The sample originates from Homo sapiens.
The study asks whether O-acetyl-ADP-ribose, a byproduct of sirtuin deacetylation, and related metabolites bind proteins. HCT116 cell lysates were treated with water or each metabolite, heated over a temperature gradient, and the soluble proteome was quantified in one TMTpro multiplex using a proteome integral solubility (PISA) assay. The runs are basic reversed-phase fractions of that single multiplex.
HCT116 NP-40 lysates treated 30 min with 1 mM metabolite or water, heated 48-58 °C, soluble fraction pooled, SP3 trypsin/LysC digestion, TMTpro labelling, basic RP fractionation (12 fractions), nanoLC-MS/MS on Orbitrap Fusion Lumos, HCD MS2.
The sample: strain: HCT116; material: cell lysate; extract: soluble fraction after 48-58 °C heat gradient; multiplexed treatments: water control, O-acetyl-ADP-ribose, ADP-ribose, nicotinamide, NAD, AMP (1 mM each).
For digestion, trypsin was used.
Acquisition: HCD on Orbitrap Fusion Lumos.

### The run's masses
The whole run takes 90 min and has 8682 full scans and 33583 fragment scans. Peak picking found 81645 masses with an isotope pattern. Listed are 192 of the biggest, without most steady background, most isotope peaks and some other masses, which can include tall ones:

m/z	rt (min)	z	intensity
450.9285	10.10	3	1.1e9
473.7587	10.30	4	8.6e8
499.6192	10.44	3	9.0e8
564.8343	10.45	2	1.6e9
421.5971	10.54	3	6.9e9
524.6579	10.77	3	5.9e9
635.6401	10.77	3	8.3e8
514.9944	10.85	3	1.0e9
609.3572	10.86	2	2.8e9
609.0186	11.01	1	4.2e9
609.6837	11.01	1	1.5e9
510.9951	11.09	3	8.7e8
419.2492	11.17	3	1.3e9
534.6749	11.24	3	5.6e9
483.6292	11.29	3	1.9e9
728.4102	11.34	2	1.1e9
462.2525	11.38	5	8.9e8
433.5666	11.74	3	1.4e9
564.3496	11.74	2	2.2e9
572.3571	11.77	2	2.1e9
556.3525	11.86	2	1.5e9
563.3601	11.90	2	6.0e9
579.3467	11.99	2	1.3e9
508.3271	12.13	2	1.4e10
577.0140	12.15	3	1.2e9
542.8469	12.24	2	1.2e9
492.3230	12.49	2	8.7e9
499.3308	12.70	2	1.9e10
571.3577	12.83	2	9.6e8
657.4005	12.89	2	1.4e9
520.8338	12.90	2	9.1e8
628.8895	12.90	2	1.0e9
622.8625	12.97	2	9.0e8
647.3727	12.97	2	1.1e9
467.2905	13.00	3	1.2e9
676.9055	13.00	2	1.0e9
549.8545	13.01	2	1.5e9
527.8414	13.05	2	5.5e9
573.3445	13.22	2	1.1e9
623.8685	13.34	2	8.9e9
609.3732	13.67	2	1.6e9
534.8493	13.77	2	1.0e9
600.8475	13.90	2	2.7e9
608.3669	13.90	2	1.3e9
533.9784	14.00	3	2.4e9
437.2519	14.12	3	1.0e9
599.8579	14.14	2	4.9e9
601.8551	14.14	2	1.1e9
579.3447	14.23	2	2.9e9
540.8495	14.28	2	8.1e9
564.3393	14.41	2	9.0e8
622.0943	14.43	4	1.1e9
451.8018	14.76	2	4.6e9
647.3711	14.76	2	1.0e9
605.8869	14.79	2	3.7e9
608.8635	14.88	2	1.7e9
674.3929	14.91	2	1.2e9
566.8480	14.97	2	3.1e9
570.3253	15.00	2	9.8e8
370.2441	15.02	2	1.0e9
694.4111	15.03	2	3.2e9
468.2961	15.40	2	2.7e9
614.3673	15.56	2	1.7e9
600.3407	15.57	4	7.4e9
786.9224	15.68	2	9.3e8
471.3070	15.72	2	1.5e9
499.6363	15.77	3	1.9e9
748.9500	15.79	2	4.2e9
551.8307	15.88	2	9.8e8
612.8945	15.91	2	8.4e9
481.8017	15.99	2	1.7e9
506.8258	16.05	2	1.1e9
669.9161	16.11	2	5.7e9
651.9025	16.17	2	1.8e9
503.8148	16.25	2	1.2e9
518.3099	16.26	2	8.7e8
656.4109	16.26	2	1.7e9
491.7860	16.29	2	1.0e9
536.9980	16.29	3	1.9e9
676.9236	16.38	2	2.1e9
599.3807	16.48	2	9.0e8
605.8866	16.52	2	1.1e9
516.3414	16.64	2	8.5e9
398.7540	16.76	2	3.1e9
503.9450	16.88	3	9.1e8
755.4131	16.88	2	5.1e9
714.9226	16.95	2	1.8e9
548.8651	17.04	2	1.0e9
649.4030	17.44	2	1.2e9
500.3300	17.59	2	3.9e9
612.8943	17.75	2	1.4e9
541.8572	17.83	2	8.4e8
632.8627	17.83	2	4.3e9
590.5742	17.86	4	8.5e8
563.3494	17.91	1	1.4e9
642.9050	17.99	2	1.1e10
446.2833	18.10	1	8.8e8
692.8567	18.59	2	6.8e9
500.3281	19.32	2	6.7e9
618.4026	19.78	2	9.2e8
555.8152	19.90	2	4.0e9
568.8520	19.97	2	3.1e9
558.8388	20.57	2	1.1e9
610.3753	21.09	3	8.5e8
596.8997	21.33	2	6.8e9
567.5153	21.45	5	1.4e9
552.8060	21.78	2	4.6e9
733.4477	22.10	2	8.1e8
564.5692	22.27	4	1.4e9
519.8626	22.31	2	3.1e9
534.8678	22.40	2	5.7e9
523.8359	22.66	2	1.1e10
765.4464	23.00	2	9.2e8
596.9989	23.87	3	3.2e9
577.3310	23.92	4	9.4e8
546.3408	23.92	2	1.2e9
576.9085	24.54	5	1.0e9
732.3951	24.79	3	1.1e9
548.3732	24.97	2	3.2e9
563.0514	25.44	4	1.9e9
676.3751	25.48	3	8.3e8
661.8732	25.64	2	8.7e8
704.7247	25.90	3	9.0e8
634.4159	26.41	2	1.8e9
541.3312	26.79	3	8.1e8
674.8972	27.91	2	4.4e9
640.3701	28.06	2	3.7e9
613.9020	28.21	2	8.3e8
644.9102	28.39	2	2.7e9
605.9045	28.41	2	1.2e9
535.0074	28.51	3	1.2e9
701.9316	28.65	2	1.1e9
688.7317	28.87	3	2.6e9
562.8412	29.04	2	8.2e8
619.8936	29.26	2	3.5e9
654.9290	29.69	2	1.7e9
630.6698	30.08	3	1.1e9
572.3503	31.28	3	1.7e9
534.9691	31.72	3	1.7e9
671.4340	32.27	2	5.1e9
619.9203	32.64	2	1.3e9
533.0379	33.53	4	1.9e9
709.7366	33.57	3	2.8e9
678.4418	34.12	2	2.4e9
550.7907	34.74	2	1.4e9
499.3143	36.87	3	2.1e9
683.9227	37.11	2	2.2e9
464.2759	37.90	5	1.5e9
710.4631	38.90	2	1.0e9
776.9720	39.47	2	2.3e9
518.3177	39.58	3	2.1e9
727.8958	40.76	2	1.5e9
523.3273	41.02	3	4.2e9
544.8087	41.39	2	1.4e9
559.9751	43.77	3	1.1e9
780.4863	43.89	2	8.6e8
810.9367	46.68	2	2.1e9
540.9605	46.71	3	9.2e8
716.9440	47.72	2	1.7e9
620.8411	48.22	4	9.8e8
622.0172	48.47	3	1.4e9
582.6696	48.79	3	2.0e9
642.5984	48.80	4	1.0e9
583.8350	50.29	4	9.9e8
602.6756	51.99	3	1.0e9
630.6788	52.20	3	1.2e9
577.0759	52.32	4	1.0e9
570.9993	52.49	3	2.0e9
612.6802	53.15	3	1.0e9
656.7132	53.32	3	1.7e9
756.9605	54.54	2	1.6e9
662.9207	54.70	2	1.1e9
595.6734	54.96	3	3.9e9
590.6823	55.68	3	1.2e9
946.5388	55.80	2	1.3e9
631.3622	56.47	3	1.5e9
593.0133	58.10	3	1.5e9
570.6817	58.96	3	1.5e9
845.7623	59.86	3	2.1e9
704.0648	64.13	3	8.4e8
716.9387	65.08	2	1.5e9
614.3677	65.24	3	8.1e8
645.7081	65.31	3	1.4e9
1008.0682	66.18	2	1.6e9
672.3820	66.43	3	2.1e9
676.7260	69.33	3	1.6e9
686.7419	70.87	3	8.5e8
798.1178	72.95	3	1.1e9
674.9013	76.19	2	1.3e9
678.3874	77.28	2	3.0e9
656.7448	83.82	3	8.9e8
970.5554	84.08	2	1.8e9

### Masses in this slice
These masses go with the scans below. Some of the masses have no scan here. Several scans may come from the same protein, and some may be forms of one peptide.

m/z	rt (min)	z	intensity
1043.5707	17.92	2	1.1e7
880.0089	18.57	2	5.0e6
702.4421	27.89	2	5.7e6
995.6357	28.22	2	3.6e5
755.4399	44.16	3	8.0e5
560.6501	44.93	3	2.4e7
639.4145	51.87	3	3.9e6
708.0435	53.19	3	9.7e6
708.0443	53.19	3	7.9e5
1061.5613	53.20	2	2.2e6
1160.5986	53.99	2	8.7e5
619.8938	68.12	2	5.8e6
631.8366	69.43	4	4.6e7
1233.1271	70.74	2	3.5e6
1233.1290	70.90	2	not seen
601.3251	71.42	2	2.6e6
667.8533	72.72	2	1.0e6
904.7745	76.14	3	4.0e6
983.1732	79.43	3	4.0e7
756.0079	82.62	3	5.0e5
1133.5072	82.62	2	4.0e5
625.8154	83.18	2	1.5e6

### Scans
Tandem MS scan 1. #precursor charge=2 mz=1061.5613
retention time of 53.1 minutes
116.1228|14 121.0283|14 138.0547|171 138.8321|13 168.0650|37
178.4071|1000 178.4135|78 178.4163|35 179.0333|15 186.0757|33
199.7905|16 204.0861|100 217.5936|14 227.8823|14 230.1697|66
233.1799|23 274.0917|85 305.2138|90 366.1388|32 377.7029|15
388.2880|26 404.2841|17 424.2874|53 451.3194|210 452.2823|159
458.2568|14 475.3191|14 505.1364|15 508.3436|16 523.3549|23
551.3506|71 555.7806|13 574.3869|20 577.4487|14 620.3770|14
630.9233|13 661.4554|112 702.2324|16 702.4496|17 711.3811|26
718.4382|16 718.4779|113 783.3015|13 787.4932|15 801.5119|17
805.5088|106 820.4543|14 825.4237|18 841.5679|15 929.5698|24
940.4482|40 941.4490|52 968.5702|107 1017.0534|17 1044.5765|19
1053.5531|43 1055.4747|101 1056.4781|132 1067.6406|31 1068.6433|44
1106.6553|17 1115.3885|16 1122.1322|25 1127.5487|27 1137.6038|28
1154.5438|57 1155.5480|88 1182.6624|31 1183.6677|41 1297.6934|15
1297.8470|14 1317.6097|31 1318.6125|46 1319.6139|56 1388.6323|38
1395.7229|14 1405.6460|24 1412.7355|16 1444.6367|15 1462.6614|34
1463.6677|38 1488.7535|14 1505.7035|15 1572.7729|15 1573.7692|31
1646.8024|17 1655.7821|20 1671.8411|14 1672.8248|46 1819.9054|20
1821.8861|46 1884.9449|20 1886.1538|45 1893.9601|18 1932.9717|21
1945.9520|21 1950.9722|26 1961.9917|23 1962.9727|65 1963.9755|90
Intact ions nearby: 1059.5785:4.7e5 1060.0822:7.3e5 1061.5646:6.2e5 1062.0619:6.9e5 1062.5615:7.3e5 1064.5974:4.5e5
Possible peptides: {"(tmtpro)-FVC(cam)NDDVYSGPLK(tmtpro)": "99%"}
Ion assignments: y1 (451.3194); b1 (452.2823); b6 isotope (1056.4781); y4 (718.4779); y3 (661.4554); y6 (968.5702); y5 (805.5088); b6 (1055.4747); cleaved tag (305.2138); b2 (551.3506); b7 (1154.5438); b8 2nd isotope (1319.6139); a1 (424.2874); b8 isotope (1318.6125); y8 isotope (1183.6677); b5 (940.4482); y8 (1182.6624); b8 (1317.6097); y7 (1067.6406); b3 (711.3811); a2 (523.3549); b4 (825.4237); y5-H2O (787.4932); b10-NH3 (1444.6367); internal-C(cam)NDD (505.1364); y9 (1297.6934)

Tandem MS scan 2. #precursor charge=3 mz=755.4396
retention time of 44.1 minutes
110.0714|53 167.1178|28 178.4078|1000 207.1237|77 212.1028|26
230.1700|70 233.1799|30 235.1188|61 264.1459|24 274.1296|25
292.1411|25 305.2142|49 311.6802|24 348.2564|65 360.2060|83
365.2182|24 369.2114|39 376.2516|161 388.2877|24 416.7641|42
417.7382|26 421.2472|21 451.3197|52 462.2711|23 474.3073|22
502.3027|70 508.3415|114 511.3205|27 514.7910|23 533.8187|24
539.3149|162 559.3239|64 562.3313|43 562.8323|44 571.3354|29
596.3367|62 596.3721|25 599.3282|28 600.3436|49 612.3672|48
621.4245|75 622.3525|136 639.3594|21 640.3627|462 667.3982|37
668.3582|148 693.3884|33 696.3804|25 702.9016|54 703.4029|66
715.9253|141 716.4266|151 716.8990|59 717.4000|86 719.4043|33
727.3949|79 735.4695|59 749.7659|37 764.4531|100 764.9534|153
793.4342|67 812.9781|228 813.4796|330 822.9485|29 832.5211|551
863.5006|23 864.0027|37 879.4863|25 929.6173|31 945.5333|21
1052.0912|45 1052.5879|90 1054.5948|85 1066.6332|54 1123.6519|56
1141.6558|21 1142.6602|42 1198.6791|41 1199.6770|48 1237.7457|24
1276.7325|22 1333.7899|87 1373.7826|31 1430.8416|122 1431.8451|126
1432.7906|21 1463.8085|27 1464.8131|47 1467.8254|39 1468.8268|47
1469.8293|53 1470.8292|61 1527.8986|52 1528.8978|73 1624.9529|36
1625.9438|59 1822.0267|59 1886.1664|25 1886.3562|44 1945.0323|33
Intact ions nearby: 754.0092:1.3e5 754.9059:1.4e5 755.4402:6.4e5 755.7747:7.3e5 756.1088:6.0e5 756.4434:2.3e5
Possible peptides: {"(tmtpro)-AYTPPPPLGPHPNLGK(tmtpro)": "99%"}
Ion assignments: y5 (832.5211); b3 (640.3627); y13++ isotope (813.4796); y13++ (812.9781); b2 (539.3149); b1 (376.2516); y12++ isotope (764.9534); y11++ isotope (716.4266); y11++ (715.9253); b3-H2O (622.3525); y11 isotope (1431.8451); y11 (1430.8416); y2 (508.3415); y12++ (764.4531); y10 (1333.7899); b11++ isotope (717.4000); internal-PH-CO (207.1237); y3 (621.4245); y12 isotope (1528.8978); internal-PPPPL (502.3027); a1 (348.2564); internal-PPPPLG (559.3239); internal-PH (235.1188); y13 isotope (1625.9438); y4 (735.4695); b11++ (716.8990); y8 (1123.6519); y7 (1066.6332); imm(H) (110.0714); y12 (1527.8986); y1 (451.3197); cleaved tag (305.2142); a3 (612.3672); b9 isotope (1199.6770); y8++ isotope (562.8323); y8++ (562.3313); y5++ (416.7641); b9 (1198.6791); p-NH3+++ (749.7659); y10++ (667.3982); y14++ isotope (864.0027); y13 (1624.9529); b4-H2O (719.4043); internal-PPLGPH (599.3282); a2 (511.3205); internal-PN (212.1028); internal-GPH (292.1411); y7++ (533.8187); internal-PPLG (365.2182); y14++ (863.5006); internal-PPPLG (462.2711); b8 (1141.6558); b11 (1432.7906)

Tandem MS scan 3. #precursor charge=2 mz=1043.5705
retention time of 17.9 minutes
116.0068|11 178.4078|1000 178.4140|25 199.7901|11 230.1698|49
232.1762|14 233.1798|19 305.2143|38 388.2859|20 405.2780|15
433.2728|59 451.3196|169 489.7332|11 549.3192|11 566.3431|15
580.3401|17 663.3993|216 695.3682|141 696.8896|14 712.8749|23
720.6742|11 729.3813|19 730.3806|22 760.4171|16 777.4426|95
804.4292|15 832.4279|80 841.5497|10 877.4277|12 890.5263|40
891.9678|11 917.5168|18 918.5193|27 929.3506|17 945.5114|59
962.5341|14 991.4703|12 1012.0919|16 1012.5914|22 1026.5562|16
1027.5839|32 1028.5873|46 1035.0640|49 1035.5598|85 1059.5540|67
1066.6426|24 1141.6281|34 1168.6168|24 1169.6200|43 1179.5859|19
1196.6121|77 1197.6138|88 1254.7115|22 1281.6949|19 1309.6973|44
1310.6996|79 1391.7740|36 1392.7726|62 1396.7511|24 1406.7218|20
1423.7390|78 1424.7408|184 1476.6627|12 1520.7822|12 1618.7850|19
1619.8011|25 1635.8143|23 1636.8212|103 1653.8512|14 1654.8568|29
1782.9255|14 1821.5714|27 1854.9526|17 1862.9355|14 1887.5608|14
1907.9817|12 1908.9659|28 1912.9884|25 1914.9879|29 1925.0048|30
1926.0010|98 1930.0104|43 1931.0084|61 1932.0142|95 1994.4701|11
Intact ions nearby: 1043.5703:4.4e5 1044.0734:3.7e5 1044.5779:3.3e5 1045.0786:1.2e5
Possible peptides: {"(tmtpro)-QFDHLNHLNPDK(tmtpro)": "99%"}
Ion assignments: y3 (663.3993); y1 (451.3196); b3 (695.3682); y4 (777.4426); b7 isotope (1197.6138); p-NH3++ isotope (1035.5598); b4 (832.4279); b9 (1423.7390); b7 (1196.6121); b6 (1059.5540); b1 (433.2728); b5 (945.5114); p-NH3++ (1035.0640); b8 (1309.6973); y5 (890.5263); cleaved tag (305.2143); y9 (1391.7740); y7 (1141.6281); y6 (1027.5839); b11-NH3 isotope (1619.8011); a7 (1168.6168); b11 (1635.8143); y8 (1254.7115); b9-NH3 (1406.7218); a8 (1281.6949); b7-NH3 (1179.5859); b11-NH3 (1618.7850); a5 (917.5168); b2 (580.3401); y4-NH3 (760.4171); a1 (405.2780); y2 (566.3431); a4 (804.4292); y11 (1653.8512); b10 (1520.7822); y2-NH3 (549.3192)

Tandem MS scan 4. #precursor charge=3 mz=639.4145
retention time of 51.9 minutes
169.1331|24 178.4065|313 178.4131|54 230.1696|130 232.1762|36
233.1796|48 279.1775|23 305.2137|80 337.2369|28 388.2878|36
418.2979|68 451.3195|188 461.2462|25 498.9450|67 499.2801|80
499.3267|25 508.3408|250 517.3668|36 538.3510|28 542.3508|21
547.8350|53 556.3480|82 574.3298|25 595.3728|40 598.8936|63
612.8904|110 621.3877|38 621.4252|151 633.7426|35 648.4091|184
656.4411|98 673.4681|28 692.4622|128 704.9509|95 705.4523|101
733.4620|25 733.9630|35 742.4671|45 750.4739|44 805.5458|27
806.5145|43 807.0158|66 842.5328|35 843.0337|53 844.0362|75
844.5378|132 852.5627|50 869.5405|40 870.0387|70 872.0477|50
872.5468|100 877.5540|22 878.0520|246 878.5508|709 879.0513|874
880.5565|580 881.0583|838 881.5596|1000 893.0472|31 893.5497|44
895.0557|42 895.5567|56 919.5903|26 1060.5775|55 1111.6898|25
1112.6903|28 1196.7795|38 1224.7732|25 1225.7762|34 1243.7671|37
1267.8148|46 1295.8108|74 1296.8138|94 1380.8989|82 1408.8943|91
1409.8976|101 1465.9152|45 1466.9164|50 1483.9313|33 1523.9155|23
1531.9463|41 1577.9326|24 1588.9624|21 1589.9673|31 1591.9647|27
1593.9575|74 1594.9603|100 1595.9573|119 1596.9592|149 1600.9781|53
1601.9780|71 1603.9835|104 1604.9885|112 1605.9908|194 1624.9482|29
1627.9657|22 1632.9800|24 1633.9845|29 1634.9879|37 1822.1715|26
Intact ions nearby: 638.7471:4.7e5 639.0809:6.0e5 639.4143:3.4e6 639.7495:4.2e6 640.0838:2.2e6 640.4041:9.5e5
Possible peptides: {"(tmtpro)-LVRPVQNLALGK(tmtpro)": "99%"}
Ion assignments: y2 (508.3408); y1 (451.3195); b9++ (648.4091); y3 (621.4252); y4 (692.4622); b8++ (612.8904); b10 isotope (1409.8976); b10++ isotope (705.4523); b3-NH3 (656.4411); b10++ (704.9509); b9 isotope (1296.8138); b10 (1408.8943); b7++ (556.3480); a10 (1380.8989); cleaved tag (305.2137); b9 (1295.8108); b1 (418.2979); b7-NH3++ (547.8350); b11 isotope (1466.9164); b5-NH3 (852.5627); a9 (1267.8148); b11 (1465.9152); a8 (1196.7795); y9 (1243.7671); b2 (517.3668); b11++ isotope (733.9630); p-NH3+++ (633.7426); b8 isotope (1225.7762); b3 (673.4681); b7 isotope (1112.6903); b3++ (337.2369); y5 (805.5458); y6 (919.5903); b6++ (499.3267); b11++ (733.4620); b8 (1224.7732); b7 (1111.6898)

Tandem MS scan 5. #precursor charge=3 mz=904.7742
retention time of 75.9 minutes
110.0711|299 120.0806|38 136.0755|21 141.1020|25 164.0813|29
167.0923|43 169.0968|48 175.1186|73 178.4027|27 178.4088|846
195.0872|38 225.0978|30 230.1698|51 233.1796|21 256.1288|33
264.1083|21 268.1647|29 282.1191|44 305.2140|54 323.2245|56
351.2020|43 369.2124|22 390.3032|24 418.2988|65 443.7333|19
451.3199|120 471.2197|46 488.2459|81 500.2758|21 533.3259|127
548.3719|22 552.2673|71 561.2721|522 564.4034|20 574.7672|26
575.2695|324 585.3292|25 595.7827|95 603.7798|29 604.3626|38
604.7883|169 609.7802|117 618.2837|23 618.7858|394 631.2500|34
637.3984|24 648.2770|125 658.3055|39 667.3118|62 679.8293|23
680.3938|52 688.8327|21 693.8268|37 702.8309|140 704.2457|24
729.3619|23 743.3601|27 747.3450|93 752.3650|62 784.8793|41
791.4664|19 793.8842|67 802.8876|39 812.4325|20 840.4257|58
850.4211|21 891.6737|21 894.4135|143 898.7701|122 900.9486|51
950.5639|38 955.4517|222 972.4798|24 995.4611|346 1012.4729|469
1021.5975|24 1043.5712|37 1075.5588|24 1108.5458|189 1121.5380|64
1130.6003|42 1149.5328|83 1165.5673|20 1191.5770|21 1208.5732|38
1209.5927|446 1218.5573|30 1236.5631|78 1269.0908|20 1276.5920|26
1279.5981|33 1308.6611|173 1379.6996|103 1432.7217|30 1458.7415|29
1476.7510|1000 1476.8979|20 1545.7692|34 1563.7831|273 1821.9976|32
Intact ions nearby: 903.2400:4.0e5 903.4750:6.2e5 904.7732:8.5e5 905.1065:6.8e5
Possible peptides: {"(tmtpro)-LDFC(cam)DGHSPAVTITFVC(cam)PSER": "99%"}
Ion assignments: y13 (1476.7510); b6 (1012.4729); y10 (1209.5927); b8++ (618.7858); y8 (995.4611); b7++ (575.2695); imm(H) (110.0711); y14 (1563.7831); b5 (955.4517); y9 (1108.5458); y11 (1308.6611); y7 (894.4135); b10++ (702.8309); b2 (533.3259); y5 (648.2770); p-H2O+++ (898.7701); b8-H2O++ (609.7802); y12 (1379.6996); y6 (747.3450); b7 (1149.5328); y4 (488.2459); b8 (1236.5631); y1 (175.1186); b12-H2O++ (793.8842); b1 (418.2988); a7 (1121.5380); b9++ (667.3118); b11++ (752.3650); b4 (840.4257); cleaved tag (305.2140); b3 (680.3938); b14-H2O++ (900.9486); internal-PA (169.0968); y4-NH3 (471.2197); internal-GHS (282.1191); internal-GH-CO (167.0923); b9-H2O++ (658.3055); b12++ (802.8876); internal-GH (195.0872); imm(F) (120.0806); a8 (1208.5732); b10-H2O++ (693.8268); y14-H2O (1545.7692); y5-NH3 (631.2500); internal-SPA (256.1288); b8-H2O (1218.5573); internal-HS (225.0978); y13-H2O (1458.7415); internal-PAV (268.1647); b11-H2O++ (743.3601); internal-PA-CO (141.1020); a1 (390.3032); internal-PAVT (369.2124); b13-H2O++ (850.4211); internal-GHS-H2O (264.1083); y10-H2O (1191.5770); a4 (812.4325)

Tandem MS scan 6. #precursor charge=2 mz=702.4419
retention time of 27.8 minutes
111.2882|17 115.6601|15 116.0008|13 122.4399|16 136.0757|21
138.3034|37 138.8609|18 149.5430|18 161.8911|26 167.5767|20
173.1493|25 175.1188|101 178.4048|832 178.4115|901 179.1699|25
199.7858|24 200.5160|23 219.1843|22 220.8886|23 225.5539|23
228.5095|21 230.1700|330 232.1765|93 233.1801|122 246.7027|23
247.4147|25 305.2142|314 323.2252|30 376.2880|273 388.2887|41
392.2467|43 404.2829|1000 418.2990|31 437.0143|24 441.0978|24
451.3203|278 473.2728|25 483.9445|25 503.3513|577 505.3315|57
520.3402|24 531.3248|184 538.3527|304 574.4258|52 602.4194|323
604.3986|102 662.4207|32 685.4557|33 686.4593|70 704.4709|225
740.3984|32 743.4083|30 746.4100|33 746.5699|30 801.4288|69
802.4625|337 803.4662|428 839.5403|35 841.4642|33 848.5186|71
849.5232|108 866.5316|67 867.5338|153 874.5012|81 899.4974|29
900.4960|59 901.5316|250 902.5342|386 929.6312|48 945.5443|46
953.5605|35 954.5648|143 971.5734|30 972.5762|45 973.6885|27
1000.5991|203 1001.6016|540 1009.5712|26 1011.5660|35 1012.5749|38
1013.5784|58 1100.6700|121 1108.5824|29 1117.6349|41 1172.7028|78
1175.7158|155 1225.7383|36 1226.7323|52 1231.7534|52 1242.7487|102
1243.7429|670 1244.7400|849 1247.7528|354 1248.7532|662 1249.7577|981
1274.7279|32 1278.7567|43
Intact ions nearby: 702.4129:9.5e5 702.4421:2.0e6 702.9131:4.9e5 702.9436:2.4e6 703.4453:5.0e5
Possible peptides: {"(tmtpro)-VVVTYSK(tmtpro)": "85%", "something unlisted": "15%"}
Ion assignments: b1 (404.2829); b2 (503.3513); y4 (802.4625); b3 (602.4194); cleaved tag (305.2142); y2 (538.3527); y1 (451.3203); a1 (376.2880); y5 (901.5316); y6 (1000.5991); b5-H2O (848.5186); b5 (866.5316); a3 (574.4258); b6 (953.5605); b4-H2O (685.4557); y2-H2O (520.3402); imm(Y) (136.0757)
Probably mixed in: (tmtpro)-SLVGPDAATIR (2+, m/z 702.41): y1 (175.1188); b2 (505.3315); y5 (531.3248); b3 (604.3986); y7 (743.4083); y9 (899.4974); y10 (1012.5749)

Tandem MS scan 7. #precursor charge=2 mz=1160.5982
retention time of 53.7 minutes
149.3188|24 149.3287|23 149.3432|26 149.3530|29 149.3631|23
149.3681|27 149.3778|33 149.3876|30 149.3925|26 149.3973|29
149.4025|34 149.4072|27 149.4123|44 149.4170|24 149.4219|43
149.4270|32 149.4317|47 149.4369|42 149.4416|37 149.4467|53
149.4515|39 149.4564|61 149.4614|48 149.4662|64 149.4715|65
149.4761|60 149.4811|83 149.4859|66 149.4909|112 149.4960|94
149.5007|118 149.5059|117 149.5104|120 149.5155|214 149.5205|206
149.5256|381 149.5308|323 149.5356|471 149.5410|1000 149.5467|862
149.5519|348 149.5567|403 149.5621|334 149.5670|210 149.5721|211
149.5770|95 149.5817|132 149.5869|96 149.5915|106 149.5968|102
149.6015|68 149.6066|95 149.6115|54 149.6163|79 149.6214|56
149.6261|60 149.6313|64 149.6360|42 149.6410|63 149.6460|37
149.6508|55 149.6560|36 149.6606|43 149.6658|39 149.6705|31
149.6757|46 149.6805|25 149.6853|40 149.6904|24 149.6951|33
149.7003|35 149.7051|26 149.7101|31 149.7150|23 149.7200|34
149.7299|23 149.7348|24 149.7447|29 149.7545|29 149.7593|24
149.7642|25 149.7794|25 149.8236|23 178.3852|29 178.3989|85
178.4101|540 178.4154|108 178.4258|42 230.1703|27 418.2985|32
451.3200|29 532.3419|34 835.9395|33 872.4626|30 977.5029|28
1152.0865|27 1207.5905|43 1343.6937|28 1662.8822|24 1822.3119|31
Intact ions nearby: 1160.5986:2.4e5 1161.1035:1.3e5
Possible peptides: not identified

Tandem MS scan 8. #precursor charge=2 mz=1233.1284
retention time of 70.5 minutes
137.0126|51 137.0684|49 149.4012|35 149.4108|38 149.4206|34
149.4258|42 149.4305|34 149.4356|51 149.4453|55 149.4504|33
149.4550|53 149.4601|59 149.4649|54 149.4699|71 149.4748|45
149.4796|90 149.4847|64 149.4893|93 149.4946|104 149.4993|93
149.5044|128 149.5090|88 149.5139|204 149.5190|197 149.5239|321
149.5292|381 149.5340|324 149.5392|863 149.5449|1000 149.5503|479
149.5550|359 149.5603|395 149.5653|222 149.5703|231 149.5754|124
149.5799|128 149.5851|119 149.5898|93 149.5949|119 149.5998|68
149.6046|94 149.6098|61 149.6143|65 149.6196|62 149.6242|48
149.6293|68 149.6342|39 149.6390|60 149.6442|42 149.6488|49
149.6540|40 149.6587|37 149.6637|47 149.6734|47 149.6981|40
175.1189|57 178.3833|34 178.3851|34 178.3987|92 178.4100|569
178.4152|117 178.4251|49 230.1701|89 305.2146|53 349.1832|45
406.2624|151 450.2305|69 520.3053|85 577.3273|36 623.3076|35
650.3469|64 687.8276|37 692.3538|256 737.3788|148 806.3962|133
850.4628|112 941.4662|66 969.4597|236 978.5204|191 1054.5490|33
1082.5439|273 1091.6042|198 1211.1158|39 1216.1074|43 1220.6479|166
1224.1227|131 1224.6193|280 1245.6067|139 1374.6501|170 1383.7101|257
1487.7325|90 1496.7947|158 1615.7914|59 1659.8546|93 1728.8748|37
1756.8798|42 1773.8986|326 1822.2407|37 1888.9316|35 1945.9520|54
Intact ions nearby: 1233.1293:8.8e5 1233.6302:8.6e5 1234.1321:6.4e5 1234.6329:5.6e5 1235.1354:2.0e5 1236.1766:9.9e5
Possible peptides: {"(tmtpro)-TNGDNYLYEIQLSSITSSR": "99%"}
Ion assignments: y15 (1773.8986); p-NH3++ (1224.6193); b7 (1082.5439); y12 (1383.7101); b4 (692.3538); b6 (969.4597); y10 (1091.6042); y9 (978.5204); b9 (1374.6501); y11 (1220.6479); y13 (1496.7947); b1 (406.2624); y7 (737.3788); b8 (1245.6067); b5 (806.3962); p-H2O++ (1224.1227); y8 (850.4628); y14 (1659.8546); b10 (1487.7325); b2 (520.3053); y4 (450.2305); a6 (941.4662); y6 (650.3469); b11 (1615.7914); y1 (175.1189); y17 (1945.9520); cleaved tag (305.2146); y3 (349.1832); y15-NH3 (1756.8798); b12 (1728.8748); b3 (577.3273); y16 (1888.9316); a7 (1054.5490)

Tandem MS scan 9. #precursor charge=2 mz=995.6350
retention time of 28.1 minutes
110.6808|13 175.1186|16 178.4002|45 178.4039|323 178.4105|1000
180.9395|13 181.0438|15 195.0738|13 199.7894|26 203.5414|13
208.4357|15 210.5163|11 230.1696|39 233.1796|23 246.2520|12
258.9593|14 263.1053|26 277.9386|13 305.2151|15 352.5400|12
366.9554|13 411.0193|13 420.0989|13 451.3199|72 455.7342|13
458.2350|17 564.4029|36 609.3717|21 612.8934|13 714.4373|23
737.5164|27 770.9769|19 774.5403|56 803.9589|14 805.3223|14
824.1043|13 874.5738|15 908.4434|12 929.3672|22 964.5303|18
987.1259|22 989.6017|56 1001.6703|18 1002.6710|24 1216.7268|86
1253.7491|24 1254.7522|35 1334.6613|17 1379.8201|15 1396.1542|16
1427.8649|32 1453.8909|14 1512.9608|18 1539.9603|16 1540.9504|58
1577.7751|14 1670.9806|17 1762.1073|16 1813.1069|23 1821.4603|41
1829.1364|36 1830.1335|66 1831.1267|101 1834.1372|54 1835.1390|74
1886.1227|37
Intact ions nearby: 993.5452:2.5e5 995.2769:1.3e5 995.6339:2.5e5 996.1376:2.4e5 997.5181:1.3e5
Possible peptides: {"(tmtpro)-K(tmtpro)HDLNPLIK(tmtpro)": "90%"}
Ion assignments: b5 (1216.7268); y1 (451.3199); b3 (989.6017); y4 (774.5403); y2 (564.4029); y8 isotope (1254.7522); b1 (737.5164); y8 (1253.7491); p-NH3++ (987.1259); y6 (1001.6703); b8 (1539.9603); cleaved tag (305.2151); b2 (874.5738)

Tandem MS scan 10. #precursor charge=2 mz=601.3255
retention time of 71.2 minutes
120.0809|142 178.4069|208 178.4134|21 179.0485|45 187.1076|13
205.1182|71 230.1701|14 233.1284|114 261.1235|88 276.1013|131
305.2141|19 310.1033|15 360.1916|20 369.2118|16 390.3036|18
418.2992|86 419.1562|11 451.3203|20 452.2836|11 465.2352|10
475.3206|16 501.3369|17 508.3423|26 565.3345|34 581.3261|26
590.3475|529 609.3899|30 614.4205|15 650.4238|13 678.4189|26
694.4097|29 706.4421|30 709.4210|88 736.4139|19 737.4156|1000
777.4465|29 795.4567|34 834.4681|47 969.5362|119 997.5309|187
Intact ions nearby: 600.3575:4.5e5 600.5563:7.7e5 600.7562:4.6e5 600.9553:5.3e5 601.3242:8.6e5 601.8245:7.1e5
Possible peptides: {"(tmtpro)-LGDFPYVS": "99%"}
Ion assignments: b4 (737.4156); b3 (590.3475); b6 (997.5309); imm(F) (120.0809); a6 (969.5362); internal-PY-CO (233.1284); a4 (709.4210); internal-PY (261.1235); b1 (418.2992); y2 (205.1182); b5 (834.4681); internal-PYV (360.1916); cleaved tag (305.2141); a1 (390.3036); b2 (475.3206); y2-H2O (187.1076); y4 (465.2352)

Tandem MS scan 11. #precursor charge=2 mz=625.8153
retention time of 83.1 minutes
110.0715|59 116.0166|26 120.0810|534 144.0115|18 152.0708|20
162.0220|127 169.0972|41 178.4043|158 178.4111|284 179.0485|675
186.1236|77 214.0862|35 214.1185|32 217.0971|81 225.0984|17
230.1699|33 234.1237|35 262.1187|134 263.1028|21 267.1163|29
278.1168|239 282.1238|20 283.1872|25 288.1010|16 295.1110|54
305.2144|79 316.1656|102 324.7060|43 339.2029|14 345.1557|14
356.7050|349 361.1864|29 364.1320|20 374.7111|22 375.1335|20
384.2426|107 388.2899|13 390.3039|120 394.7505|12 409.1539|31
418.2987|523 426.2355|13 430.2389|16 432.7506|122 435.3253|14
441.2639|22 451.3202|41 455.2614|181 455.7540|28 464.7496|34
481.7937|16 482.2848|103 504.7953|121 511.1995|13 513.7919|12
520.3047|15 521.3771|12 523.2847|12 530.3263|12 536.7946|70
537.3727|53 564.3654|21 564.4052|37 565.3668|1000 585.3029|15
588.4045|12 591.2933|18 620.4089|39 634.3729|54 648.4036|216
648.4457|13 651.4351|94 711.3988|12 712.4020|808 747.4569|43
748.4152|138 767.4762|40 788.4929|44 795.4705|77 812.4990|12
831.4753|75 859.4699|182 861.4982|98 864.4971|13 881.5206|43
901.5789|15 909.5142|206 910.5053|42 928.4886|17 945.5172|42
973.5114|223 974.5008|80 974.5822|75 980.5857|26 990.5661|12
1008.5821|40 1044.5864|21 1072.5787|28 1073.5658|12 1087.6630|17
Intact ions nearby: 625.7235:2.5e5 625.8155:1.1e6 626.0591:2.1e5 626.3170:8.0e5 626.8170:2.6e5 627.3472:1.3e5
Possible peptides: {"(tmtpro)-IFM(ox)FNVC(cam)": "99%"}
Ion assignments: b2 (565.3668); b3 (712.4020); y1 (179.0485); imm(F) (120.0810); b1 (418.2987); y2 (278.1168); b5 (973.5114); b3-CH4SO (648.4036); b5-CH4SO (909.5142); b4 (859.4699); internal-FN (262.1187); a1 (390.3039); cleaved tag (305.2144); internal-NV-CO (186.1236); b4-CH4SO (795.4705); a4 (831.4753); internal-FM(ox) (295.1110); a2 (537.3727); a5 (945.5172); b6-CH4SO (1008.5821); internal-FN-CO (234.1237); internal-NV (214.1185); internal-M(ox)FN (409.1539); internal-FNV (361.1864); internal-FM(ox)-CO (267.1163); b6 (1072.5787); a6 (1044.5864); y3-NH3 (375.1335)

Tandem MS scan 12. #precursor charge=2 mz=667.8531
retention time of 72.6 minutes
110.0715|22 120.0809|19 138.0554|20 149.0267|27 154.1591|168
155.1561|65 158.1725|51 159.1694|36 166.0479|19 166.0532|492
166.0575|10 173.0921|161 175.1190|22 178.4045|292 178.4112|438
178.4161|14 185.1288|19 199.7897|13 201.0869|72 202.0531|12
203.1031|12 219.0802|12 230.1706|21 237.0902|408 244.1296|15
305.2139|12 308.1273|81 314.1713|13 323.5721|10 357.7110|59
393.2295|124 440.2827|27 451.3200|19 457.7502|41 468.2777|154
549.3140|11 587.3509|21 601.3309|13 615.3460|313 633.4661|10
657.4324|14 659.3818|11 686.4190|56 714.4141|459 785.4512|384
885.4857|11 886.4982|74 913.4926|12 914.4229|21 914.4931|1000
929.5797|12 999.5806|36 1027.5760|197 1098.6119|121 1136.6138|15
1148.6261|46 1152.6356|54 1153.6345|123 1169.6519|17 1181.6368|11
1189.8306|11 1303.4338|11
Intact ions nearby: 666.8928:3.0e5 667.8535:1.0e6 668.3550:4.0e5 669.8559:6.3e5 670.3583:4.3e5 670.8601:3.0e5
Possible peptides: {"(tmtpro)-YFVAELAAM(ox)": "99%"}
Ion assignments: b5 (914.4931); y1 (166.0532); b3 (714.4141); y2 (237.0902); b4 (785.4512); b2 (615.3460); b6 (1027.5760); y2-CH4SO (173.0921); b1 (468.2777); b7 (1098.6119); y3 (308.1273); a5 (886.4982); internal-AE (201.0869); a3 (686.4190); a6 (999.5806); a1 (440.2827); a2 (587.3509); imm(F) (120.0809); internal-LA (185.1288); b8 (1169.6519); y3-CH4SO (244.1296); internal-AEL (314.1713); cleaved tag (305.2139); y2-H2O (219.0802)

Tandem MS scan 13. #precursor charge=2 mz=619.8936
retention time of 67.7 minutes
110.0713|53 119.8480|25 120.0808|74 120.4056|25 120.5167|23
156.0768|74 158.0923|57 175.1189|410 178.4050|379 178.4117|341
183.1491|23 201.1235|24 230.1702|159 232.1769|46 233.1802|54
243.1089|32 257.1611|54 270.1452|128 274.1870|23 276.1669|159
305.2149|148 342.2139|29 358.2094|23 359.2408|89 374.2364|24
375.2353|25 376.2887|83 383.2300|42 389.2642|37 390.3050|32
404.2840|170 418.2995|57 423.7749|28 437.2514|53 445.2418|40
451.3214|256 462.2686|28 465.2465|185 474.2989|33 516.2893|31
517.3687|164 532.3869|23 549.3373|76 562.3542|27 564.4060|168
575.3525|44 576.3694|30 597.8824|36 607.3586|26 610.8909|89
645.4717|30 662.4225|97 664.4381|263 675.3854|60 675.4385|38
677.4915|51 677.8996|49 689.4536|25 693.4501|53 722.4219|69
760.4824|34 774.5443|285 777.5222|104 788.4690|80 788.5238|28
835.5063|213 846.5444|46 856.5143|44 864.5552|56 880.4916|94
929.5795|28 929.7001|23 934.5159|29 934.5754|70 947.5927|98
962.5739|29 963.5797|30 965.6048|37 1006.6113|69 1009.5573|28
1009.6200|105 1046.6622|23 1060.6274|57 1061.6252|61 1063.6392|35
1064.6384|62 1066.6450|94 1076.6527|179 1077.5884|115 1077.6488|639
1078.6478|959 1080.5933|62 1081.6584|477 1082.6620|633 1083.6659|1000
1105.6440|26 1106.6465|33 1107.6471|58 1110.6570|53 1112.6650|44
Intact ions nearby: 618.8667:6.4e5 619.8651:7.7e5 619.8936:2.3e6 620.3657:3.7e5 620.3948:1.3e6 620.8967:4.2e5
Possible peptides: {"(tmtpro)-VLFLSTVR": "99%"}
Ion assignments: y1 (175.1189); b3 (664.4381); y7 (835.5063); b1 (404.2840); b2 (517.3687); cleaved tag (305.2149); b4 (777.5222); b6-H2O (947.5927); p-H2O++ (610.8909); a1 (376.2887); imm(F) (120.0808); y6 (722.4219); y1-NH3 (158.0923); b5 (864.5552); y2-NH3 (257.1611); b5-H2O (846.5444); y5 (575.3525); y4-NH3 (445.2418); b6 (965.6048); y4 (462.2686); y3 (375.2353); b7-H2O (1046.6622); y2 (274.1870); y3-NH3 (358.2094)

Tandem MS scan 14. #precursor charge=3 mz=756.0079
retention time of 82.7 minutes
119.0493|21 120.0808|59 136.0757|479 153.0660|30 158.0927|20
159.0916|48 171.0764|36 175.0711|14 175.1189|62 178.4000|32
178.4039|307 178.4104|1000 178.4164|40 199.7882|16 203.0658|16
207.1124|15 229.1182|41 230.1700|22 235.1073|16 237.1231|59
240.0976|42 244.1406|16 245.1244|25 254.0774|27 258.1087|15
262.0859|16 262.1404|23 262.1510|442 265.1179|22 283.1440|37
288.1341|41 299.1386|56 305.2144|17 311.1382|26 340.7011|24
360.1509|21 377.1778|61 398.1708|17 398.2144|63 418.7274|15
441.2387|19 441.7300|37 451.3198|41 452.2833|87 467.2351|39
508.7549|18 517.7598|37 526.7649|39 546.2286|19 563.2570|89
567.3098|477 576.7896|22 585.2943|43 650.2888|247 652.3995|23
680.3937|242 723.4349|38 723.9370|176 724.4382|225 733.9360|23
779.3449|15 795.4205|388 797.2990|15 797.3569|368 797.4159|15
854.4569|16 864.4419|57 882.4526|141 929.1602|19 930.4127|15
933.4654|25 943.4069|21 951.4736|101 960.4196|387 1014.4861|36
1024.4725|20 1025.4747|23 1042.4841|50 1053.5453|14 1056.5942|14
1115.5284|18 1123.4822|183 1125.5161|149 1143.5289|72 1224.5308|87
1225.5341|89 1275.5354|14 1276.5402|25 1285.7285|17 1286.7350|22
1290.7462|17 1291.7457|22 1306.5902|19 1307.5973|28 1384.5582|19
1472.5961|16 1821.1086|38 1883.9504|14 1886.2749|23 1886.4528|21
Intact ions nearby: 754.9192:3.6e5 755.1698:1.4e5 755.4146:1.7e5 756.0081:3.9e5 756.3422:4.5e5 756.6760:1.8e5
Possible peptides: {"(tmtpro)-FDIDSC(cam)TYYFSWDSR": "99%"}
Ion assignments: imm(Y) (136.0757); b2 (567.3098); y2 (262.1510); b4 (795.4205); y7 (960.4196); y6 (797.3569); y5 (650.2888); b3 (680.3937); y8 (1123.4822); b7-H2O (1125.5161); b5 (882.4526); y4 (563.2570); y9 isotope (1225.5341); y9 (1224.5308); b1 (452.2833); b7 (1143.5289); y1 (175.1189); y3 (377.1778); internal-TY-CO (237.1231); imm(F) (120.0808); b5-H2O (864.4419); b6 (1042.4841); imm(W) (159.0916); internal-DI (229.1182); internal-YF-CO (283.1440); a6 (1014.4861); b8 isotope (1307.5973); internal-YF (311.1382); y2-NH3 (245.1244); a3 (652.3995); b6-H2O isotope (1025.4747); internal-TY (265.1179); y3-NH3 (360.1509); b6-H2O (1024.4725); y1-NH3 (158.0927); y10 (1384.5582); y4-NH3 (546.2286); b8 (1306.5902); a7 (1115.5284); internal-YFS (398.1708); cleaved tag (305.2144); internal-C(cam)T (262.0859); internal-FS (235.1073); y2-H2O (244.1406); a5 (854.4569); internal-DS (203.0658); internal-FS-CO (207.1124); y6-H2O (779.3449); internal-DS-CO (175.0711)

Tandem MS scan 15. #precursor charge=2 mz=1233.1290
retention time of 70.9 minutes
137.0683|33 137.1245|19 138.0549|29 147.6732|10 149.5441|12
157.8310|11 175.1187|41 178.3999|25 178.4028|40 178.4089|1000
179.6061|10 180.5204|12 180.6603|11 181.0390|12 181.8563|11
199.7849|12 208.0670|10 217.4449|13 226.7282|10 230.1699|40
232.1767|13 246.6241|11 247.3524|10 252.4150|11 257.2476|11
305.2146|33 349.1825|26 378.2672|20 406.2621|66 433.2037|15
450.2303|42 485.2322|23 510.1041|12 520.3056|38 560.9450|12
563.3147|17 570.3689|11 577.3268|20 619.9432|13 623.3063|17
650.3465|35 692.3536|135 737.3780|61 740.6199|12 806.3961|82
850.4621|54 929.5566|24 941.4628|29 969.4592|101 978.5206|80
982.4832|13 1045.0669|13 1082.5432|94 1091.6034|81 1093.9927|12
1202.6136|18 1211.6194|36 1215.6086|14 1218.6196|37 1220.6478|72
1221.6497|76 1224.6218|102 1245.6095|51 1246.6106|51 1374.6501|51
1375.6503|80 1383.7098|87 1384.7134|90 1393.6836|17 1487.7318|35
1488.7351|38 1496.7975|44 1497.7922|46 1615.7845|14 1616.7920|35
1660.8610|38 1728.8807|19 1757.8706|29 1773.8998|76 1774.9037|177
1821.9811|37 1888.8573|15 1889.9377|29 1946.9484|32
The same precursor as scan 8 and at about the same time. The peaks in common include scan 8's y7, y8, y9, y10, y11, y12, y13 and y15.
Possible peptides: {"(tmtpro)-TNGDNYLYEIQLSSITSSR": "99%"}
Ion assignments: b4 (692.3536); p-NH3++ (1224.6218); b6 (969.4592); b7 (1082.5432); y12 isotope (1384.7134); y12 (1383.7098); b5 (806.3961); y10 (1091.6034); y9 (978.5206); b9 isotope (1375.6503); y15 (1773.8998); y11 isotope (1221.6497); y11 (1220.6478); b1 (406.2621); y7 (737.3780); y8 (850.4621); b8 isotope (1246.6106); b9 (1374.6501); b8 (1245.6095); y13 isotope (1497.7922); y13 (1496.7975); y4 (450.2303); y1 (175.1187); b10 isotope (1488.7351); b2 (520.3056); y6 (650.3465); b10 (1487.7318); cleaved tag (305.2146); a6 (941.4628); y3 (349.1825); a1 (378.2672); b3 (577.3268); b12 (1728.8807); y5 (563.3147); y4-NH3 (433.2037); b11 (1615.7845)

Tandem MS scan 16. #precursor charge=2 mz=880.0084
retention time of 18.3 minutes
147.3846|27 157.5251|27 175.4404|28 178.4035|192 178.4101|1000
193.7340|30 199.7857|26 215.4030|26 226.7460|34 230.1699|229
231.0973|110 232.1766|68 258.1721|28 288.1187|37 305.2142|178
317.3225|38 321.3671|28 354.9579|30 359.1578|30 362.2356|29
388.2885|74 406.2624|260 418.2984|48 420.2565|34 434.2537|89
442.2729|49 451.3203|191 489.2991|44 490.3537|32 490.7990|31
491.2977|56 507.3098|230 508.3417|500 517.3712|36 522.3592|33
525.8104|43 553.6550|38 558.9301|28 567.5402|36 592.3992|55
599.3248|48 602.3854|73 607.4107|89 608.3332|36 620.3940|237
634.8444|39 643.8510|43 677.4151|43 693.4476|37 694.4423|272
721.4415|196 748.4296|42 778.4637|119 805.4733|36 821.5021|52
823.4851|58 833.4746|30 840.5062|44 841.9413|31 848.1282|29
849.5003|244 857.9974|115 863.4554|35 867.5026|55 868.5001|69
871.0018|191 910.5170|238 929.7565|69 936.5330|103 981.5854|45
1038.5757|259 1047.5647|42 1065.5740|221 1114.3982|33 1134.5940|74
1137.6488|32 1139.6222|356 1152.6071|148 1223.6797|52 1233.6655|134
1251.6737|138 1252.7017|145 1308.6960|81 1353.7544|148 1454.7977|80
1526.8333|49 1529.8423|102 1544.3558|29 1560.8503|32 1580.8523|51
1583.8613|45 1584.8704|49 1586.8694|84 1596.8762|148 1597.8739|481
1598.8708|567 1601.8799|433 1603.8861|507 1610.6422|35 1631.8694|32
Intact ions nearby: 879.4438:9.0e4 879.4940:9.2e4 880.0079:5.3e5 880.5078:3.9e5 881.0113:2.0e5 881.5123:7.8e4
Possible peptides: {"(tmtpro)-TTITGASESVGK(tmtpro)": "99%"}
Ion assignments: y2 (508.3417); y9 (1139.6222); y4 (694.4423); b1 (406.2624); y8 (1038.5757); b6 (849.5003); y6 (910.5170); b3 (620.3940); b2 (507.3098); b8 (1065.5740); b4 (721.4415); y1 (451.3203); p-H2O++ (871.0018); cleaved tag (305.2142); b9 (1152.6071); y11 (1353.7544); y10 (1252.7017); b10 (1251.6737); b10-H2O (1233.6655); b5 (778.4637); b7 (936.5330); y3 (607.4107); b11 (1308.6960); b9-H2O (1134.5940); b3-H2O (602.3854); y5 (823.4851); a3 (592.3992); a6 (821.5021); a10 (1223.6797); b2-H2O (489.2991); y4-NH3 (677.4151); b8-H2O (1047.5647); a4 (693.4476); internal-ASE (288.1187); y5-H2O (805.4733)

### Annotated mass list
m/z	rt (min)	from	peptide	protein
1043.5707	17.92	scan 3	(tmtpro)-QFDHLNHLNPDK(tmtpro)	NUCB2
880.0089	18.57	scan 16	(tmtpro)-TTITGASESVGK(tmtpro)	UBXN7
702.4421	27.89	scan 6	(tmtpro)-VVVTYSK(tmtpro)	IGF2R
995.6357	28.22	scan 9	(tmtpro)-K(tmtpro)HDLNPLIK(tmtpro)	IGF2R
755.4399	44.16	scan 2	(tmtpro)-AYTPPPPLGPHPNLGK(tmtpro)	HELZ
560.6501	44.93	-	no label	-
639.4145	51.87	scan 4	(tmtpro)-LVRPVQNLALGK(tmtpro)	POLR1B
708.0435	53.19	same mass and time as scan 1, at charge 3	(tmtpro)-FVC(cam)NDDVYSGPLK(tmtpro)	IGF2R
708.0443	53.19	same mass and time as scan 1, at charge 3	(tmtpro)-FVC(cam)NDDVYSGPLK(tmtpro)	IGF2R
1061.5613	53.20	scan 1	(tmtpro)-FVC(cam)NDDVYSGPLK(tmtpro)	IGF2R
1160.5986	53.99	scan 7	no label	-
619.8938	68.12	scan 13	(tmtpro)-VLFLSTVR	HELZ
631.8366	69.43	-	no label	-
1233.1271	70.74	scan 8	(tmtpro)-TNGDNYLYEIQLSSITSSR	IGF2R
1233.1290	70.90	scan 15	(tmtpro)-TNGDNYLYEIQLSSITSSR	IGF2R
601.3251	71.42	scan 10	(tmtpro)-LGDFPYVS	UBXN7
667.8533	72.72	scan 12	(tmtpro)-YFVAELAAM(ox)	POLR1B
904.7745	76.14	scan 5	(tmtpro)-LDFC(cam)DGHSPAVTITFVC(cam)PSER	IGF2R
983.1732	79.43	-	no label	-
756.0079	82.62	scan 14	(tmtpro)-FDIDSC(cam)TYYFSWDSR	IGF2R
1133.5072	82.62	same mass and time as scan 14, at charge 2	(tmtpro)-FDIDSC(cam)TYYFSWDSR	IGF2R
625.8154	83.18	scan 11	(tmtpro)-IFM(ox)FNVC(cam)	IGF2R

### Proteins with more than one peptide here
- Scans 1, 5, 6, 8, 9, 11, 14 and 15: 7 peptides of Cation-independent mannose-6-phosphate receptor (IGF2R, P11717). These scans cover residues 183-191, 272-292, 964-970, 1040-1052, 2072-2078, 2108-2122 and 2166-2184 of its 2491 residues.
- Scans 2 and 13: 2 peptides of Probable helicase with zinc finger domain (HELZ, P42694). These scans cover residues 990-997 and 1161-1176 of its 1942 residues.
- Scans 4 and 12: 2 peptides of DNA-directed RNA polymerase I subunit RPA2 (POLR1B, Q9H9Y6). These scans cover residues 619-630 and 1118-1126 of its 1135 residues.
- Scans 10 and 16: 2 peptides of UBX domain-containing protein 7 (UBXN7, O94888). These scans cover residues 21-32 and 222-229 of its 489 residues.